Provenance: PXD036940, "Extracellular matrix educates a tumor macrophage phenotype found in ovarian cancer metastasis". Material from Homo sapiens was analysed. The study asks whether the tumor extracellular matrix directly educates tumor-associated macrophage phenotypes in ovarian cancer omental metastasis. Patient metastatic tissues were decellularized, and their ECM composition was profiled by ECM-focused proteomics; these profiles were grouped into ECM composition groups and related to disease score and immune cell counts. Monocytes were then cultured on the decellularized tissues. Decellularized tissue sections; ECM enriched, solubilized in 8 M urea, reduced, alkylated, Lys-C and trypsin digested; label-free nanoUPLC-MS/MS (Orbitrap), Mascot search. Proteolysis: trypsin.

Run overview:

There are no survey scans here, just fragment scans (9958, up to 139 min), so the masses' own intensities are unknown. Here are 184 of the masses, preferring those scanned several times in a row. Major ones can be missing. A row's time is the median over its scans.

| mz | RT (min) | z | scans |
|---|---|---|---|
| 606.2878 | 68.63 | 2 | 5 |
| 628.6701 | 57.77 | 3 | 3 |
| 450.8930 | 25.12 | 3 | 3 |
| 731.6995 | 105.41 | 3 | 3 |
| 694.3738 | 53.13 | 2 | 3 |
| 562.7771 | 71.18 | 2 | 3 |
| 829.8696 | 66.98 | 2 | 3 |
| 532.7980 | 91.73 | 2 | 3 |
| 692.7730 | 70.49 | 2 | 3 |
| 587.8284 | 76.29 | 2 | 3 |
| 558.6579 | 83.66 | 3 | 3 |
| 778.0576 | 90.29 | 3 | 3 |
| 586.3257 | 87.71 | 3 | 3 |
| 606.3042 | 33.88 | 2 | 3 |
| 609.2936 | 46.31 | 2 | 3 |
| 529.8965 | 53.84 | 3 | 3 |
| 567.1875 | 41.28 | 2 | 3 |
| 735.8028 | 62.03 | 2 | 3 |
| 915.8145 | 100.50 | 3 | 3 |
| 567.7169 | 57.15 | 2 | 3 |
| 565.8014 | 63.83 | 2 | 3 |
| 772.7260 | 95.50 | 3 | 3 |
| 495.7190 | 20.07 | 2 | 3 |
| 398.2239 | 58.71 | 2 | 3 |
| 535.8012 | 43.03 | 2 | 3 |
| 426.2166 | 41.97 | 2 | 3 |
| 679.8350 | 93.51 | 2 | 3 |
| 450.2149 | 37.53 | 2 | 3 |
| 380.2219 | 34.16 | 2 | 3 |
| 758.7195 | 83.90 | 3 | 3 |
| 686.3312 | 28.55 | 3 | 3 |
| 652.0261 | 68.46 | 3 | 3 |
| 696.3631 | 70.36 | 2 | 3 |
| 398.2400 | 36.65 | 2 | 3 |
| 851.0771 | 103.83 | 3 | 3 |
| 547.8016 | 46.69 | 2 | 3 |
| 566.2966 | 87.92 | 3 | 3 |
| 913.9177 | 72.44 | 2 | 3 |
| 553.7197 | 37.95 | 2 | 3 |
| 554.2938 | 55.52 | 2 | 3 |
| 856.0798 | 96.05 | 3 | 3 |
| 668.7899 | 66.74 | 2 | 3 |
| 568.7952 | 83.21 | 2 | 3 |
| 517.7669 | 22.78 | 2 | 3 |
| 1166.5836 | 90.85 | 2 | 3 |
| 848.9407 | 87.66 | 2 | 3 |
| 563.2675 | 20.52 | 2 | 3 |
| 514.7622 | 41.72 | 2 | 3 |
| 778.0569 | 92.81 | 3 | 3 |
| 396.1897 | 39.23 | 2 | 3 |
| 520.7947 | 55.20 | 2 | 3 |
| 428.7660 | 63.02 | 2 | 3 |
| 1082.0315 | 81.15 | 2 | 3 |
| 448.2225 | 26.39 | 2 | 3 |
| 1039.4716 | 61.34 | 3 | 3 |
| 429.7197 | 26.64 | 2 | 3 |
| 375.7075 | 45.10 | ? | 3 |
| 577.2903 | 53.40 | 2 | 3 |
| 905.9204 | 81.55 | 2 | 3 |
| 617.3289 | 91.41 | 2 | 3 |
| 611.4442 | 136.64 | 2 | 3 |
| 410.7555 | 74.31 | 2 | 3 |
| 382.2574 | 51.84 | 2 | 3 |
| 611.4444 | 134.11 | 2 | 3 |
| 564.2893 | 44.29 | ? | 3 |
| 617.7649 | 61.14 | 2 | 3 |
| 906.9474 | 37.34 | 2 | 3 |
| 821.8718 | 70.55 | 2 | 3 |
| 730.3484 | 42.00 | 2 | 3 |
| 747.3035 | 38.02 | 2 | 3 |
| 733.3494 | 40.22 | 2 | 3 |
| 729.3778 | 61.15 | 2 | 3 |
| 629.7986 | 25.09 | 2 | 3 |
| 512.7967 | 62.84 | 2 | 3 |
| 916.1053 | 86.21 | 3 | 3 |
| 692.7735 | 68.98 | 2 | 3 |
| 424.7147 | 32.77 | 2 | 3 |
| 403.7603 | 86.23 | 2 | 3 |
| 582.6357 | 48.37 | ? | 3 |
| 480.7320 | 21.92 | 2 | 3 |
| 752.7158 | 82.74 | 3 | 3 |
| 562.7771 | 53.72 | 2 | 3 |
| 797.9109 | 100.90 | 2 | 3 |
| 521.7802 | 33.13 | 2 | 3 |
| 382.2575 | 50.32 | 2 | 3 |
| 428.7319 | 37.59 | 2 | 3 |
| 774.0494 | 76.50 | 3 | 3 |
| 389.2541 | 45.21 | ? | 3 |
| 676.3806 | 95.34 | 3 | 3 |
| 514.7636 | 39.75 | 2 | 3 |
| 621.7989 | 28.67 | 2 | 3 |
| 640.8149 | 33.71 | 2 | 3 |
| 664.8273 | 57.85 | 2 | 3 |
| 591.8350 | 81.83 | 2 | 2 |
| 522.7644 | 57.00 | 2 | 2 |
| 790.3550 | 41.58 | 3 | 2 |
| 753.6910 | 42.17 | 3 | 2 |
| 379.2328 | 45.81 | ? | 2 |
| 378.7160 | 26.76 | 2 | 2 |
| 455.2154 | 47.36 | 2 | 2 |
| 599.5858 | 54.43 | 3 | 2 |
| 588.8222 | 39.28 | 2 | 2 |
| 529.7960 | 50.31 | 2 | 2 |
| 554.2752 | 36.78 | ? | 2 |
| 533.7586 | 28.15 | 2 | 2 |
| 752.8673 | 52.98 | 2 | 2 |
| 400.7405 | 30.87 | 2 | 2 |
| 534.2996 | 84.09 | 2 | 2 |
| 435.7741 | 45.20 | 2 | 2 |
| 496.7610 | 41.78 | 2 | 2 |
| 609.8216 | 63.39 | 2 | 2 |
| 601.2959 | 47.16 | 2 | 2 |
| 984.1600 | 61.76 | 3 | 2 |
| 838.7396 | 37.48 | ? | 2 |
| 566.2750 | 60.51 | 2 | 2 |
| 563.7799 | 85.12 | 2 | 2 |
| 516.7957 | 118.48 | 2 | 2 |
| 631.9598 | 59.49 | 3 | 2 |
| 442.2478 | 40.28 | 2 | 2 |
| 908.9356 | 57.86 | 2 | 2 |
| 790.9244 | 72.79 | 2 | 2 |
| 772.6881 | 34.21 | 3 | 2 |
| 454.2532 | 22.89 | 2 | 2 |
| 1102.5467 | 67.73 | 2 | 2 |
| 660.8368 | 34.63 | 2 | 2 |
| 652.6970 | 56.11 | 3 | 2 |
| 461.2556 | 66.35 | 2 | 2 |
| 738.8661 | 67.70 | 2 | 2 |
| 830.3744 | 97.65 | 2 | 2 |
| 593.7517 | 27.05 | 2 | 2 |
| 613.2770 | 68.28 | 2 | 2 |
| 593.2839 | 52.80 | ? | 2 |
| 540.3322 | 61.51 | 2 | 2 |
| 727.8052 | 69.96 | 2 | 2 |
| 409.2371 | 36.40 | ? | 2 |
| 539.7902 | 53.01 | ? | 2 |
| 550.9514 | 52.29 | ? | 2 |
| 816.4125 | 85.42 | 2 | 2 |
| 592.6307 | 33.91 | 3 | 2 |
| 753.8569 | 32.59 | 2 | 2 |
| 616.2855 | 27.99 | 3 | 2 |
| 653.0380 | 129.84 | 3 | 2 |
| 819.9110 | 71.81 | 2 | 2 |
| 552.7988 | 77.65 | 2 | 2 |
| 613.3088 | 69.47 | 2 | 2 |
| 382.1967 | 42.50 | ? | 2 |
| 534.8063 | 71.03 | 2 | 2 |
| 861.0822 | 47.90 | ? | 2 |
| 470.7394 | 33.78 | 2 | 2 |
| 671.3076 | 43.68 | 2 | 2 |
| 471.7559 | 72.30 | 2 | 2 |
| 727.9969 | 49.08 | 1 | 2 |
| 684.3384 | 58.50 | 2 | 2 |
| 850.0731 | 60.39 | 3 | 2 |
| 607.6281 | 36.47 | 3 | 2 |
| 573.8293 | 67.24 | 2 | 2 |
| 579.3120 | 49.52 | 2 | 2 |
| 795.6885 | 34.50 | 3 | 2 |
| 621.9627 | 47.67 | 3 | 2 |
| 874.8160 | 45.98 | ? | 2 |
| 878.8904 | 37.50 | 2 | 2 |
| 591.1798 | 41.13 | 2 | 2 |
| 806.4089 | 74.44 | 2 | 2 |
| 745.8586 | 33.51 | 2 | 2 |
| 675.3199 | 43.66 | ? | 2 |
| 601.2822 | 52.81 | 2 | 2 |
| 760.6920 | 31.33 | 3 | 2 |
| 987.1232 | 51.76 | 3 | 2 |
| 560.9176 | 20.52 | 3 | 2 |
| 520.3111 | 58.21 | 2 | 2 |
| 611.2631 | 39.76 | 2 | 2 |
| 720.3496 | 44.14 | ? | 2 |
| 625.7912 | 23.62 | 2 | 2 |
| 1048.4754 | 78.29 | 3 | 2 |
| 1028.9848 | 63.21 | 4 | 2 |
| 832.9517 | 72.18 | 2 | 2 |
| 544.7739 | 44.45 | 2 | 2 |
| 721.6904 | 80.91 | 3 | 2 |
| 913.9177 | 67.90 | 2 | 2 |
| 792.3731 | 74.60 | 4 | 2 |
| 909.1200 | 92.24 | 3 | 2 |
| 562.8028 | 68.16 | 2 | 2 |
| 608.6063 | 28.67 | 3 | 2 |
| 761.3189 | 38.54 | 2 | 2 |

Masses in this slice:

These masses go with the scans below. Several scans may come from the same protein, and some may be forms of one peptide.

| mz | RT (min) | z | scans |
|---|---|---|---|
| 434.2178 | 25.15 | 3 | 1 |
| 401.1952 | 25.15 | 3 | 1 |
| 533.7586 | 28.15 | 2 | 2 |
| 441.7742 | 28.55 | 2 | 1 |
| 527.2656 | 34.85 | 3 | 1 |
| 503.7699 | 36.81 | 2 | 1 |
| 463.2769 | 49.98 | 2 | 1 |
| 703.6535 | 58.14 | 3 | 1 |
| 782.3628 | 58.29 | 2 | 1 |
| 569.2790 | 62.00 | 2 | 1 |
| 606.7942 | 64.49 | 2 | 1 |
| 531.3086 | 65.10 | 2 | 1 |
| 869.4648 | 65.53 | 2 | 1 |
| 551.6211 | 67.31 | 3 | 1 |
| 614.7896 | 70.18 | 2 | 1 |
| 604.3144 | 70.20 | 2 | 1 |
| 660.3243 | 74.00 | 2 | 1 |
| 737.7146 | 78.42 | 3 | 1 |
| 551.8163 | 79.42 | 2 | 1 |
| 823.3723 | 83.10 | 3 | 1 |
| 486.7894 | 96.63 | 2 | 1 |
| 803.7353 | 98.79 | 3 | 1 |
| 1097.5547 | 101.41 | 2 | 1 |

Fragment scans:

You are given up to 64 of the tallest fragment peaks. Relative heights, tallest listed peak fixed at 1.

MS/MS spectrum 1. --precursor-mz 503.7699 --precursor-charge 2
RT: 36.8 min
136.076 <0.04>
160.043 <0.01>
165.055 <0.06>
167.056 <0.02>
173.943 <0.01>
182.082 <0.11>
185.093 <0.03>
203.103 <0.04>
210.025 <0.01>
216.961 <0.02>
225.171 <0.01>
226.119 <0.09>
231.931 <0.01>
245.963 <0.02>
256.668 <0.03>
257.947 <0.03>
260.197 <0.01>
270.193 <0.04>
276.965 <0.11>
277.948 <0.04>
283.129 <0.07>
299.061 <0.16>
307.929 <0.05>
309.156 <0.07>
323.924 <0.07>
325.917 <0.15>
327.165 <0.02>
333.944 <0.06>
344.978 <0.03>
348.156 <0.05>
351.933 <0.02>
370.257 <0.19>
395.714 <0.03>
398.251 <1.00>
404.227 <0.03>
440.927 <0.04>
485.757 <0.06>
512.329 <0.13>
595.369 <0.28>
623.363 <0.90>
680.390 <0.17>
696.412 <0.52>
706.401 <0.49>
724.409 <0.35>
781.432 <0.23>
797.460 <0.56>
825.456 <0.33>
Peak assignments: 182.082 y1 +Y, 283.129 y2 +T, 270.193 b2 +RL, 398.251 b3 +Q, 623.363 b5 +PQ, 724.409 b6 +T, 825.456 b7 +T, 706.401 b6-H2O, 404.227 b7-H2O++, 370.257 a3, 595.369 a5, 696.412 a6, 797.460 a7, 185.093 TT-H2O internal, 203.103 TT internal, 226.119 QP internal, 309.156 PQT-H2O internal, 327.165 PQT internal, 136.076 imm(Y)
Sequence: RLQPQTTY [98%]

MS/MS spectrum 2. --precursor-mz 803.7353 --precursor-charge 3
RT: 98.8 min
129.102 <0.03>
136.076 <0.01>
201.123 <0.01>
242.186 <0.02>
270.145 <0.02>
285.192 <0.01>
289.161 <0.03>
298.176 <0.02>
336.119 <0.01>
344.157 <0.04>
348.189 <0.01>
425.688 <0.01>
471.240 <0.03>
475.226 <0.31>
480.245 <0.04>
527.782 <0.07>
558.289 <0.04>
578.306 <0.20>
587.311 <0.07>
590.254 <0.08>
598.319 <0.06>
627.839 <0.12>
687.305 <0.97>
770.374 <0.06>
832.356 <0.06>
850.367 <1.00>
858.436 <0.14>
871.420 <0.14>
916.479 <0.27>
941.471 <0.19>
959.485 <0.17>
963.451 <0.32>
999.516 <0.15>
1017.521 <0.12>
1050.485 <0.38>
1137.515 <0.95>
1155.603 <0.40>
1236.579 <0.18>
Peak assignments: 289.161 y3 +GGR, 475.226 y5 +GE, 590.254 y6 +D, 687.305 y7 +P, 344.157 y7++, 850.367 y8 +Y, 425.688 y8++, 963.451 y9 +L, 1050.485 y10 +S, 1137.515 y11 +S, 1236.579 y12 +V, 285.192 b2 +[+43.0058]-LK, 598.319 b5 +PDT, 348.189 b6++ +P, 858.436 b7 +Y, 959.485 b8 +T, 480.245 b8++, 587.311 b10++ +IT, 832.356 y8-H2O, 941.471 b8-H2O, 471.240 b8-H2O++, 527.782 b9-H2O++, 1155.603 b10-H2O, 578.306 b10-H2O++, 627.839 b11-H2O++, 129.102 a1, 201.123 TV internal, 136.076 imm(Y)
Sequence: [+43.0058]-LKPDTPYTITVSSLYPDGEGGR [80%]

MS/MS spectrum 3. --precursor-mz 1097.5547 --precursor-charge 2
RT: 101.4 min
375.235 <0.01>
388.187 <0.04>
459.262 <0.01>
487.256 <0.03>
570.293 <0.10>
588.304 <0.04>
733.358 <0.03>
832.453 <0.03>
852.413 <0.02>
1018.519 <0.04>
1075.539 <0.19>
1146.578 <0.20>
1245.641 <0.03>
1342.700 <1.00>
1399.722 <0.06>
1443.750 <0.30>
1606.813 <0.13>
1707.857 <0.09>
Peak assignments: 375.235 y3 +TVR, 832.453 y7, 1018.519 y9 +GE, 1075.539 y10 +G, 1146.578 y11 +A, 1245.641 y12 +V, 1342.700 y13 +P, 1443.750 y14 +T, 1606.813 y15 +Y, 1707.857 y16 +T, 388.187 b3 +[-17.0265]-QYL, 487.256 b4 +V, 588.304 b5 +T, 852.413 b7 +YT, 570.293 b5-H2O, 733.358 b6-H2O, 459.262 a4
Sequence: [-17.0265]-QYLVTYTPVAGGETQEVTVR [99%]

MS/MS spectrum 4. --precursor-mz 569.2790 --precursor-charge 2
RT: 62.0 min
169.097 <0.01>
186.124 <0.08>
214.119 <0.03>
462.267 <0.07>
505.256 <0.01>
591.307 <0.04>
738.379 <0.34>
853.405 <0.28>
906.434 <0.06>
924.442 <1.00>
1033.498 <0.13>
Peak assignments: 462.267 y4, 591.307 y5 +E, 738.379 y6 +F, 853.405 y7 +D, 924.442 y8 +A, 214.119 b2 +NV, 906.434 y8-H2O, 186.124 a2
Sequence: NVADFESLSR [99%]

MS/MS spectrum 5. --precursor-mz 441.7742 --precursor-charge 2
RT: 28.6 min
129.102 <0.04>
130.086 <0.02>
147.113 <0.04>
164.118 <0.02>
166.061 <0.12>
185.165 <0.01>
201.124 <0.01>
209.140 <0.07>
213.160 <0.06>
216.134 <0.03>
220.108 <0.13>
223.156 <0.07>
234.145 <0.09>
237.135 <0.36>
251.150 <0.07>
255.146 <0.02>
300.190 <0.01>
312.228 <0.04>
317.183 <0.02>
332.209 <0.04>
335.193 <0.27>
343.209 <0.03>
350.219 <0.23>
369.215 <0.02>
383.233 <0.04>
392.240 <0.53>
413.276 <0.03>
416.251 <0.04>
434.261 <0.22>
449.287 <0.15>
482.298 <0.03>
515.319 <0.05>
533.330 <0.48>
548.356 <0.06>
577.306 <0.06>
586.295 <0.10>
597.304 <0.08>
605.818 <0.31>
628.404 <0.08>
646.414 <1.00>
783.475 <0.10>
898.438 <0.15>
Peak assignments: 147.113 y1 +K, 234.145 y2 +S, 335.193 y3 +T, 434.261 y4 +V, 533.330 y5 +V, 646.414 y6 +I, 783.475 y7 +H, 392.240 y7++, 237.135 b2 +VH, 350.219 b3 +I, 449.287 b4 +V, 548.356 b5 +V, 129.102 y1-H2O, 130.086 y1-NH3, 216.134 y2-H2O, 317.183 y3-H2O, 416.251 y4-H2O, 515.319 y5-H2O, 628.404 y6-H2O, 383.233 y7-H2O++, 332.209 b3-H2O, 209.140 a2, 185.165 IV-CO internal, 201.124 VT internal, 213.160 IV internal, 223.156 HI-CO internal, 251.150 HI internal, 300.190 VVT internal, 312.228 IVV internal, 413.276 IVVT internal
Sequence: VHIVVTSK [99%]

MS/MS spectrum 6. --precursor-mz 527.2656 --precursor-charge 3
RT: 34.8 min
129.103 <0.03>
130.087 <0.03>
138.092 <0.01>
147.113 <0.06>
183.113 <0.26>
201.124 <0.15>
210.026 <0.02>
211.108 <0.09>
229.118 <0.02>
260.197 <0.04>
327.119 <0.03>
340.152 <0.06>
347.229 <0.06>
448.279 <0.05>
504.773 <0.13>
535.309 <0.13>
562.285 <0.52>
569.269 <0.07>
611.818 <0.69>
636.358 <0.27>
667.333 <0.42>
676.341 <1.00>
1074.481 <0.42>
Peak assignments: 147.113 y1 +K, 260.197 y2 +L, 347.229 y3 +S, 448.279 y4 +T, 535.309 y5 +S, 636.358 y6 +T, 504.773 y9++ +RSE, 562.285 y10++ +D, 611.818 y11++ +V, 676.341 y12++ +E, 229.118 b2 +EV, 129.103 y1-H2O, 130.087 y1-NH3, 667.333 y12-H2O++, 211.108 b2-H2O, 340.152 b3-H2O, 201.124 a2
Sequence: EVEVDRSETSTSLK [99%]

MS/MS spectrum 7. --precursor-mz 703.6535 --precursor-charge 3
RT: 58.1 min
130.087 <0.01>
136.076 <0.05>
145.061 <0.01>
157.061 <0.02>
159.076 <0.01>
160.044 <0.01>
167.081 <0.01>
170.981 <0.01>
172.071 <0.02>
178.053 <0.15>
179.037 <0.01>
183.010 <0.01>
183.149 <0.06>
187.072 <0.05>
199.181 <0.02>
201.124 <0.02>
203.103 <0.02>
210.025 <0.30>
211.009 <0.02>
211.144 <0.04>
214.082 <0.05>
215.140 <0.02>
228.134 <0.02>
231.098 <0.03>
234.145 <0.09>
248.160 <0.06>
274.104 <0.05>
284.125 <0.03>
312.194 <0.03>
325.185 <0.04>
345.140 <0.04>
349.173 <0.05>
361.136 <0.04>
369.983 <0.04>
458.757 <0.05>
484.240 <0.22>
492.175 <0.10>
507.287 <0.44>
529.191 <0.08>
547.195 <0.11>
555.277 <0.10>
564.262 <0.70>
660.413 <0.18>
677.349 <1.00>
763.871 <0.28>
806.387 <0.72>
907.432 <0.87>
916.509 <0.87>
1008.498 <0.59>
Peak assignments: 234.145 y2 +SK, 349.173 y3 +D, 564.262 y5 +SQ, 677.349 y6 +L, 806.387 y7 +E, 907.432 y8 +T, 1008.498 y9 +T, 361.136 b4, 547.195 b6 +GE, 130.087 y1-NH3, 157.061 b2-H2O, 214.082 b3-H2O, 529.191 b6-H2O, 145.061 SG internal, 159.076 TG internal, 183.149 PL-CO internal, 187.072 GE internal, 201.124 LS internal, 203.103 TT internal, 211.144 PL internal, 215.140 LT internal, 231.098 TE internal, 274.104 SGE internal, 284.125 GEP internal, 312.194 PLT internal, 345.140 TGDA internal, 484.240 PLTGD internal, 555.277 PLTGDA internal
Sequence: SSGEGEPLTGDATTELSQDSK [90%]

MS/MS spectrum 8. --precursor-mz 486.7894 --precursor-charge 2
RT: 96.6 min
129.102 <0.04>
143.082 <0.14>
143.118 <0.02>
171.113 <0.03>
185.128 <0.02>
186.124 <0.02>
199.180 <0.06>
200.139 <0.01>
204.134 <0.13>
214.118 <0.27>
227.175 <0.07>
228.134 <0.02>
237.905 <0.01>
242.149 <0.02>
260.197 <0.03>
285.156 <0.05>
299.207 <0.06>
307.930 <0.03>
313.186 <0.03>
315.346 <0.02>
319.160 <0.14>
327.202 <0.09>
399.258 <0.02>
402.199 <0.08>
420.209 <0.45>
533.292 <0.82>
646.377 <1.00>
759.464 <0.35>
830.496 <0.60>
Peak assignments: 204.134 y2 +GK, 319.160 y3 +D, 420.209 y4 +T, 533.292 y5 +I, 646.377 y6 +I, 759.464 y7 +I, 830.496 y8 +A, 143.082 b1 +[+43.0058]-V, 214.118 b2 +A, 327.202 b3 +I, 129.102 y1-H2O, 402.199 y4-H2O, 186.124 a2, 299.207 a3, 185.128 AI internal, 199.180 II-CO internal, 227.175 II internal
Sequence: [+43.0058]-VAIIITDGK [80%]

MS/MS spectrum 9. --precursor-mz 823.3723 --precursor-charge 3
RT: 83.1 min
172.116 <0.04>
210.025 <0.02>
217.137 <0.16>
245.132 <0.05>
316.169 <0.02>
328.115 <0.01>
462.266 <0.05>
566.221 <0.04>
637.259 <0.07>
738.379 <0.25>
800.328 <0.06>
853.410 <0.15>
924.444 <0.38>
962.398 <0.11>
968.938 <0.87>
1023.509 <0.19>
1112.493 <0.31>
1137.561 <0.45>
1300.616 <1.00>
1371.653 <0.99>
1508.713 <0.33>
Against scan 4, the neutral mass is about 1330.55 Da heavier. Recurring here: scan 4's y4, y6, y7 and y8.
Peak assignments: 462.266 y4, 738.379 y6 +FE, 853.410 y7 +D, 924.444 y8 +A, 1023.509 y9 +V, 1137.561 y10 +N, 1300.616 y11 +Y, 1371.653 y12 +A, 1508.713 y13 +H, 968.938 y17++, 1112.493 y20++ +ATD, 245.132 b2 +MI, 316.169 b3 +A, 217.137 a2, 328.115 DPD internal, 566.221 PDDTH internal, 637.259 PDDTHA internal
Sequence: MIATDPDDTHAYNVADFESLSR [99%]

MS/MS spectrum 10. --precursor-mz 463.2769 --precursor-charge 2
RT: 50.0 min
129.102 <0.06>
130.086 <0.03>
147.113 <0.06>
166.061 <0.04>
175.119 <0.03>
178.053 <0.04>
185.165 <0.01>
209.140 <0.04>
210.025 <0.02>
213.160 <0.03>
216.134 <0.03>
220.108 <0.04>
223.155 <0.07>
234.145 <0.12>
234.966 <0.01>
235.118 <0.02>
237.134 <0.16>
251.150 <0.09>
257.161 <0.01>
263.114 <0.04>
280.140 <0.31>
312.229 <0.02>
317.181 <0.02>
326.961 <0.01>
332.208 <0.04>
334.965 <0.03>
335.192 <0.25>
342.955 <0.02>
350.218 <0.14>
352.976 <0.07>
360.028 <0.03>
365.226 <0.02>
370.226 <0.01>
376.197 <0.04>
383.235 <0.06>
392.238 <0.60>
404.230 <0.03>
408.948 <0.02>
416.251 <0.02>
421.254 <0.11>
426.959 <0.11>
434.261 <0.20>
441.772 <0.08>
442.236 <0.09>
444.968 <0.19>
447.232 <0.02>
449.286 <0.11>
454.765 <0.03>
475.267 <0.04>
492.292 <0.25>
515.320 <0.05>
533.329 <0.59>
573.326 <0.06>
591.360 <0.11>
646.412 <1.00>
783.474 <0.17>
Against scan 5, this peptide measures about 43.01 Da heavier. Shared peaks include that scan's y1, y2, y3, y4, y5, y6, y7 and y7++. Moved by the same mass: scan 5's b2 to 280.140, b4 to 492.292, b5 to 591.360.
Peak assignments: 147.113 y1 +K, 234.145 y2 +S, 335.192 y3 +T, 434.261 y4 +V, 533.329 y5 +V, 646.412 y6 +I, 783.474 y7 +H, 392.238 y7++, 280.140 b2 +[+43.0058]-VH, 492.292 b4 +IV, 591.360 b5 +V, 129.102 y1-H2O, 130.086 y1-NH3, 216.134 y2-H2O, 317.181 y3-H2O, 416.251 y4-H2O, 515.320 y5-H2O, 383.235 y7-H2O++, 365.226 a3, 454.765 precursor-NH3++, 185.165 IV-CO internal, 213.160 IV internal, 223.155 HI-CO internal, 251.150 HI internal, 312.229 IVV internal, 350.218 HIV internal, 449.286 HIVV internal
Sequence: [+43.0058]-VHIVVTSK [90%]

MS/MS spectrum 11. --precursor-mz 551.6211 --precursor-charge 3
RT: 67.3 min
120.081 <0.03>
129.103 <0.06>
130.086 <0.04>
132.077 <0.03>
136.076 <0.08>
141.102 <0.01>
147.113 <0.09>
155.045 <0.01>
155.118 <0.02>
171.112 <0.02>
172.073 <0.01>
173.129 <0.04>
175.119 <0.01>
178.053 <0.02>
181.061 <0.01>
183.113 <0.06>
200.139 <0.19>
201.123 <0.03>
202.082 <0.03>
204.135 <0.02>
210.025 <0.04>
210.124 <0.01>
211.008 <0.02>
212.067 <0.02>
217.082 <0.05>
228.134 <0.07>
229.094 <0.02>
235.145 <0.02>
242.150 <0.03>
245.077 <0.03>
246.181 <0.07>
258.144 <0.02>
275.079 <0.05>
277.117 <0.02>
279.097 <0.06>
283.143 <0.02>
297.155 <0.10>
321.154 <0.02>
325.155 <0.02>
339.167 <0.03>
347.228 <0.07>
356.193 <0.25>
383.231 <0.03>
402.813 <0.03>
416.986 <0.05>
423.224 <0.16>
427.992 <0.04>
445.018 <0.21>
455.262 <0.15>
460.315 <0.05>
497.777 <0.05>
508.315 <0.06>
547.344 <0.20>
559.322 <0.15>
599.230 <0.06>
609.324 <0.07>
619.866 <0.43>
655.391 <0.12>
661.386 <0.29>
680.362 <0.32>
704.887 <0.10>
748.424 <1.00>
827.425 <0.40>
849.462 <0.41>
Peak assignments: 147.113 y1 +K, 246.181 y2 +V, 347.228 y3 +T, 460.315 y4 +L, 547.344 y5 +S, 661.386 y6 +N, 748.424 y7 +S, 849.462 y8 +T, 228.134 b2 +NL, 356.193 b3 +Q, 455.262 b4 +V, 129.103 y1-H2O, 130.086 y1-NH3, 210.124 b2-H2O, 339.167 b3-NH3, 200.139 a2, 173.129 SL-CO internal, 183.113 SL-H2O internal, 201.123 SL internal, 202.082 SN internal, 242.150 LQ internal, 279.097 YN[+0.9840] internal, 136.076 imm(Y)
Sequence: NLQVYN[+0.9840]ATSNSLTVK [90%]

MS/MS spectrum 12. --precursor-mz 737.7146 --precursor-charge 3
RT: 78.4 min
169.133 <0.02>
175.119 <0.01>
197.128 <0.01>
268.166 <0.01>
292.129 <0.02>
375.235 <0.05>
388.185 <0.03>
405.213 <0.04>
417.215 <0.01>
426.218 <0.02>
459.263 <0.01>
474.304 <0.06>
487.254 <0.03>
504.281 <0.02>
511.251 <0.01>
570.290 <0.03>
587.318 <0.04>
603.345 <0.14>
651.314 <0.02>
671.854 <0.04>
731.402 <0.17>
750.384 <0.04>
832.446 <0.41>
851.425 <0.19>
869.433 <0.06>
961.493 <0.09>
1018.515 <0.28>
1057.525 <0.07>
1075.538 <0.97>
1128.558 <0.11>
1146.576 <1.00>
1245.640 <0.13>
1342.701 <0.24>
Compared with scan 3, the neutral mass is about 17.03 Da heavier. Shared peaks include scan 3's y3, y7, y9, y10, y11, y12 and y13. Shifted by that mass: that scan's b3 to 405.213, b4 to 504.281, b7 to 869.433.
Peak assignments: 175.119 y1 +R, 375.235 y3 +TV, 474.304 y4 +V, 603.345 y5 +E, 731.402 y6 +Q, 832.446 y7 +T, 961.493 y8 +E, 1018.515 y9 +G, 1075.538 y10 +G, 1146.576 y11 +A, 1245.640 y12 +V, 1342.701 y13 +P, 671.854 y13++, 292.129 b2 +QY, 405.213 b3 +L, 504.281 b4 +V, 869.433 b7 +TYT, 1057.525 y10-H2O, 1128.558 y11-H2O, 388.185 b3-NH3, 487.254 b4-NH3, 587.318 b5-H2O, 750.384 b6-H2O, 851.425 b7-H2O, 169.133 PV-CO internal, 197.128 PV internal, 268.166 PVA internal, 511.251 PVAGGE internal
Sequence: QYLVTYTPVAGGETQEVTVR [99%]

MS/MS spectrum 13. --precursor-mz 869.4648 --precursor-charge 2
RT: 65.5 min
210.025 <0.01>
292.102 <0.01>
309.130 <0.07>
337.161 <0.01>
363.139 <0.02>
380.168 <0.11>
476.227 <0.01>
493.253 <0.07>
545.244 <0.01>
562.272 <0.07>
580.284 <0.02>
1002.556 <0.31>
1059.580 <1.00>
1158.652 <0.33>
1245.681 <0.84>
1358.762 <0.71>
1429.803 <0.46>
Peak assignments: no ion series assigned
Sequence: none found

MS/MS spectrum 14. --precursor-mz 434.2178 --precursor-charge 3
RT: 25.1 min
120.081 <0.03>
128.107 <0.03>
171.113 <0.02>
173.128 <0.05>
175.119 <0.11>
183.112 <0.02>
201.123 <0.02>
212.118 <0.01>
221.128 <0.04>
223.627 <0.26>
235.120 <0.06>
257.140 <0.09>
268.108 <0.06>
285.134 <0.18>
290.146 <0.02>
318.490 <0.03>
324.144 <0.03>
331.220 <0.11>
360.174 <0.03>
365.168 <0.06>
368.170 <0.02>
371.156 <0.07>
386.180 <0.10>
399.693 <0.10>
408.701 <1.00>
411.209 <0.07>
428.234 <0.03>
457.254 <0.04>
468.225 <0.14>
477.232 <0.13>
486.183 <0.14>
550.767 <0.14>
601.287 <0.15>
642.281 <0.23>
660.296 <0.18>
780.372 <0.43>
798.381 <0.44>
Peak assignments: 175.119 y1 +R, 331.220 y2 +R, 223.627 y3++ +D, 360.174 y6++ +TGD, 408.701 y7++ +P, 477.232 y8++ +H, 318.490 y8+++, 550.767 y9++ +F, 601.287 y10++ +T, 201.123 b2 +VT, 428.234 y3-H2O, 798.381 y7-H2O, 399.693 y7-H2O++, 468.225 y8-H2O++, 183.112 b2-H2O, 173.128 a2, 235.120 HP internal, 257.140 FH-CO internal, 285.134 FH internal, 368.170 TFH-H2O internal, 371.156 PTGD internal, 386.180 TFH internal, 486.183 PTGDD internal, 642.281 PTGDDR internal, 120.081 imm(F)
Sequence: VTFHPTGDDRR [99%]

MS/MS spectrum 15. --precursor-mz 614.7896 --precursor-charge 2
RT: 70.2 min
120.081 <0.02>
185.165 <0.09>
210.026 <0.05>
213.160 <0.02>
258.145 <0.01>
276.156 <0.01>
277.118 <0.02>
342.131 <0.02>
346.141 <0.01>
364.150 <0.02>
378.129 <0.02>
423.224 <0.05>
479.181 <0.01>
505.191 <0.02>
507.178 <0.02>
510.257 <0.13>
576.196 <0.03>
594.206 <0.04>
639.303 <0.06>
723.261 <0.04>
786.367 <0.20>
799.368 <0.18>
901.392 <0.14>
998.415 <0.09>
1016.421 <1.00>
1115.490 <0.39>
Peak assignments: 276.156 y2 +EK, 423.224 y3 +F, 510.257 y4 +S, 639.303 y5 +E, 786.367 y6 +F, 901.392 y7 +D, 1016.421 y8 +D, 1115.490 y9 +V, 213.160 b2 +IV, 258.145 y2-H2O, 998.415 y8-H2O, 185.165 a2, 277.118 FE internal, 346.141 FES-H2O internal, 364.150 FES internal, 378.129 DDF internal, 479.181 DFES internal, 120.081 imm(F)
Sequence: IVDDFESFEK [99%]

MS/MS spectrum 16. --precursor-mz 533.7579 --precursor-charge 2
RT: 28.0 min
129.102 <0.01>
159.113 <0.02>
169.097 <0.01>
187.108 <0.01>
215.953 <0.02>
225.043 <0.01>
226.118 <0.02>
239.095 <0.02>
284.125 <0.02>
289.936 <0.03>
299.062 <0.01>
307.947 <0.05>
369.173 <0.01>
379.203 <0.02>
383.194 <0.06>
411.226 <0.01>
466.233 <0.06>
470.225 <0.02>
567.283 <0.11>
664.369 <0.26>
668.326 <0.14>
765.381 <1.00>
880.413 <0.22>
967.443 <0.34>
Peak assignments: 379.203 y3 +TMK, 466.233 y4 +S, 567.283 y5 +T, 668.326 y6 +T, 765.381 y7 +P, 383.194 y7++, 880.413 y8 +D, 967.443 y9 +S, 187.108 b2 +VS, 129.102 y1-H2O, 169.097 b2-H2O, 284.125 b3-H2O, 159.113 a2
Sequence: VSDPTTSTMK [99%]

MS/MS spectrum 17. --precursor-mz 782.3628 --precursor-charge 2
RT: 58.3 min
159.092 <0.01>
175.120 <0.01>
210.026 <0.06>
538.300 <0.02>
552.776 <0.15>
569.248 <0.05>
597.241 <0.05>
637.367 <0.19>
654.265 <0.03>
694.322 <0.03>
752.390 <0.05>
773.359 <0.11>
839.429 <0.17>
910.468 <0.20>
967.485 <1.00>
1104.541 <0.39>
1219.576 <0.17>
Peak assignments: 175.120 y1 +R, 538.300 y4 +SLY, 637.367 y5 +V, 752.390 y6 +D, 839.429 y7 +S, 910.468 y8 +A, 967.485 y9 +G, 1104.541 y10 +H, 552.776 y10++, 1219.576 y11 +D, 597.241 b5, 654.265 b6 +G, 694.322 y12-H2O++, 569.248 a5, 773.359 precursor-H2O++, 159.092 imm(W)
Sequence: GTWDHGASDVSLYR [99%]

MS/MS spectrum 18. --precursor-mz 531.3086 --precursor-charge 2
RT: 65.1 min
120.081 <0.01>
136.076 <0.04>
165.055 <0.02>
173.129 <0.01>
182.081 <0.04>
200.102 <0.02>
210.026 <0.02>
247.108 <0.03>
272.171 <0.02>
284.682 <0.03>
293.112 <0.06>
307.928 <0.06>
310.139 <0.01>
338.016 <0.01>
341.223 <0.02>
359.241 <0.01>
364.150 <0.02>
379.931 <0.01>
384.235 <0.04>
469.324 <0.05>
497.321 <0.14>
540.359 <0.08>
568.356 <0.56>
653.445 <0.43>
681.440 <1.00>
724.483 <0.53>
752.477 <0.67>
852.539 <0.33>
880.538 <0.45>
Peak assignments: 182.081 y1 +Y, 310.139 y2 +Q, 384.235 b3 +RVQ, 497.321 b4 +I, 568.356 b5 +A, 284.682 b5++, 681.440 b6 +L, 341.223 b6++, 752.477 b7 +A, 880.538 b8 +Q, 293.112 y2-NH3, 364.150 y3-NH3, 469.324 a4, 540.359 a5, 653.445 a6, 724.483 a7, 852.539 a8, 200.102 AQ internal, 136.076 imm(Y)
Sequence: RVQIALAQY [99%]

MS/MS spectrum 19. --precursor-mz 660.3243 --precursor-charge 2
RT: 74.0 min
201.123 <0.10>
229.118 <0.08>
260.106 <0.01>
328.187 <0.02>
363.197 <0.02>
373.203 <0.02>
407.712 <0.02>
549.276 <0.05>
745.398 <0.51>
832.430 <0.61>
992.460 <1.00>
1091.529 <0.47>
Peak assignments: 363.197 y3 +TSR, 549.276 y4 +W, 745.398 y6 +PV, 373.203 y6++, 832.430 y7 +S, 992.460 y8 +C[+57.0215], 1091.529 y9 +V, 229.118 b2 +DI, 328.187 b3 +V, 407.712 y7-H2O++, 201.123 a2, 260.106 VC[+57.0215] internal
Sequence: DIVC[+57.0215]SPVWTSR [99%]

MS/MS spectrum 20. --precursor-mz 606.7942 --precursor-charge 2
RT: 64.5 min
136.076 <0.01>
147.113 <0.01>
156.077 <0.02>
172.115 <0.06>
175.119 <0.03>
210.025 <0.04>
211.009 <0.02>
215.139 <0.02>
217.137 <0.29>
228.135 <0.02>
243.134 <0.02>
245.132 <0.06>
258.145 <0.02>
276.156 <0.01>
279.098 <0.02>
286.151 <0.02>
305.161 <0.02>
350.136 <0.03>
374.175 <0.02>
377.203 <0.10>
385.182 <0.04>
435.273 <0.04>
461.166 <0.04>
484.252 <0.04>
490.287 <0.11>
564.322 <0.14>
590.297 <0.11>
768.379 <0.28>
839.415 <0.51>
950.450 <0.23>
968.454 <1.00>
Peak assignments: 147.113 y1 +K, 276.156 y2 +E, 377.203 y3 +T, 490.287 y4 +L, 768.379 y6 +YN[+0.9840], 839.415 y7 +A, 968.454 y8 +E, 245.132 b2 +ML, 374.175 b3 +E, 258.145 y2-H2O, 950.450 y8-H2O, 217.137 a2, 215.139 LT internal, 243.134 LE internal, 279.098 YN[+0.9840] internal, 350.136 AYN[+0.9840] internal, 136.076 imm(Y)
Sequence: MLEAYN[+0.9840]LTEK [98%]

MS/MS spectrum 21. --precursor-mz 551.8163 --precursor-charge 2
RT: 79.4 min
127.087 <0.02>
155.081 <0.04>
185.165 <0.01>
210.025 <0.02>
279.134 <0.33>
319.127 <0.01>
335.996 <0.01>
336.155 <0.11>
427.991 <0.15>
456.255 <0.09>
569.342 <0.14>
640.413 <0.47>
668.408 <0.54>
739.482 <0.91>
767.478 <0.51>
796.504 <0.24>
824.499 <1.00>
Peak assignments: 279.134 y2 +PY, 336.155 y3 +G, 456.255 b4, 569.342 b5 +L, 668.408 b6 +V, 767.478 b7 +V, 824.499 b8 +G, 640.413 a6, 739.482 a7, 796.504 a8, 127.087 GP-CO internal, 155.081 GP internal
Sequence: RLGELVVGPY [99%]

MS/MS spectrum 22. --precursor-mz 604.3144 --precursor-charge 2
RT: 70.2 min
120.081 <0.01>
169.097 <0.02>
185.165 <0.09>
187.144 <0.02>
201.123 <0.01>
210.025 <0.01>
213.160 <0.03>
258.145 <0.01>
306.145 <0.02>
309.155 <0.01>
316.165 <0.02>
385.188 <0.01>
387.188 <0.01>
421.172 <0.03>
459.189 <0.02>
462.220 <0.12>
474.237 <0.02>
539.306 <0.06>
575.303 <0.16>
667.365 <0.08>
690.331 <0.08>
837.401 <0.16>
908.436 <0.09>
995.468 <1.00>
Peak assignments: 462.220 y4, 575.303 y5 +I, 690.331 y6 +D, 837.401 y7 +F, 908.436 y8 +A, 995.468 y9 +S, 213.160 b2 +LV, 258.145 y2-H2O, 387.188 y3-H2O, 185.165 a2, 306.145 SAF internal, 421.172 SAFD internal, 120.081 imm(F)
Sequence: LVSAFDIGEEK [99%]

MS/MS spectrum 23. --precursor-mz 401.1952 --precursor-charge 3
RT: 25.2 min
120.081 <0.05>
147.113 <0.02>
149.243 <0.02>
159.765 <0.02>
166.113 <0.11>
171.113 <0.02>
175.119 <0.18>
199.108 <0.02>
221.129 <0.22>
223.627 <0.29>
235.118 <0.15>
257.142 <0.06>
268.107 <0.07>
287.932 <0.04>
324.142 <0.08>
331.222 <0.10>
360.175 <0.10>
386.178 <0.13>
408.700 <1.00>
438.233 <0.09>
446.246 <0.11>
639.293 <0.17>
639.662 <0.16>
Compared with scan 14, this peptide measures about 99.07 Da lighter. The peaks in common include scan 14's y1, y2, y3++, y6++ and y7++.
Peak assignments: 175.119 y1 +R, 331.222 y2 +R, 166.113 y2++, 446.246 y3 +D, 223.627 y3++, 360.175 y6++ +TGD, 408.700 y7++ +P, 386.178 b3 +TFH, 221.129 a2, 171.113 PT-CO internal, 199.108 PT internal, 235.118 HP internal, 120.081 imm(F)
Sequence: TFHPTGDDRR [98%]

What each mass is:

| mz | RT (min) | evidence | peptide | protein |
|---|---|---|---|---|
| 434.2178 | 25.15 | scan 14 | VTFHPTGDDRR | COL12A1 |
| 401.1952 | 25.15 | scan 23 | TFHPTGDDRR | COL12A1 |
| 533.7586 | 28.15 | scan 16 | VSDPTTSTMK | COL12A1 |
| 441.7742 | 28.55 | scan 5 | VHIVVTSK | COL12A1 |
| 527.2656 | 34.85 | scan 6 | EVEVDRSETSTSLK | COL12A1 |
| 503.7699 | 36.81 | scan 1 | RLQPQTTY | COL12A1 |
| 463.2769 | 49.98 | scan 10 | [+43.0058]-VHIVVTSK | COL12A1 |
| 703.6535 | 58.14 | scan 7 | SSGEGEPLTGDATTELSQDSK | COL12A1 |
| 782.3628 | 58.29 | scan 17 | GTWDHGASDVSLYR | COL12A1 |
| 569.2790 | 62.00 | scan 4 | NVADFESLSR | COL12A1 |
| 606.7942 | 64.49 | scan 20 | MLEAYN[+0.9840]LTEK | COL12A1 |
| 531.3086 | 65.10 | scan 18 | RVQIALAQY | COL12A1 |
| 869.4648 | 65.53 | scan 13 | no label | - |
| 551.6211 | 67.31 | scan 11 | NLQVYN[+0.9840]ATSNSLTVK | COL12A1 |
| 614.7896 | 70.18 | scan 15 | IVDDFESFEK | COL12A1 |
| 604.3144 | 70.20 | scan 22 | LVSAFDIGEEK | COL12A1 |
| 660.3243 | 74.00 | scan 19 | DIVC[+57.0215]SPVWTSR | COL12A1 |
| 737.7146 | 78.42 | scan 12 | QYLVTYTPVAGGETQEVTVR | COL12A1 |
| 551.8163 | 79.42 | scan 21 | RLGELVVGPY | COL12A1 |
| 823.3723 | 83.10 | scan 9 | MIATDPDDTHAYNVADFESLSR | COL12A1 |
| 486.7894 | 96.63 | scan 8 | [+43.0058]-VAIIITDGK (uncertain) | COL12A1, if the peptide is right |
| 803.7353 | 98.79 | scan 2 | [+43.0058]-LKPDTPYTITVSSLYPDGEGGR (uncertain) | COL12A1, if the peptide is right |
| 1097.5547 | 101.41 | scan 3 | [-17.0265]-QYLVTYTPVAGGETQEVTVR | COL12A1 |

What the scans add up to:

- Scans 1, 3, 4, 5, 6, 7, 9, 10, 11, 12, 14, 15, 16, 17, 18, 19, 20, 21, 22 and 23: 18 peptides of Collagen alpha-1(XII) chain (COL12A1, Q99715). These scans cover residues 166-176, 822-831, 843-862, 980-1000, 1054-1061, 1119-1138, 1235-1243, 1345-1366, 1609-1622, 1673-1686, 1758-1772, 2482-2491, 2523-2532, 2651-2658 and 2707-2717 of its 3063 residues. Scans 2 and 8 may belong here too.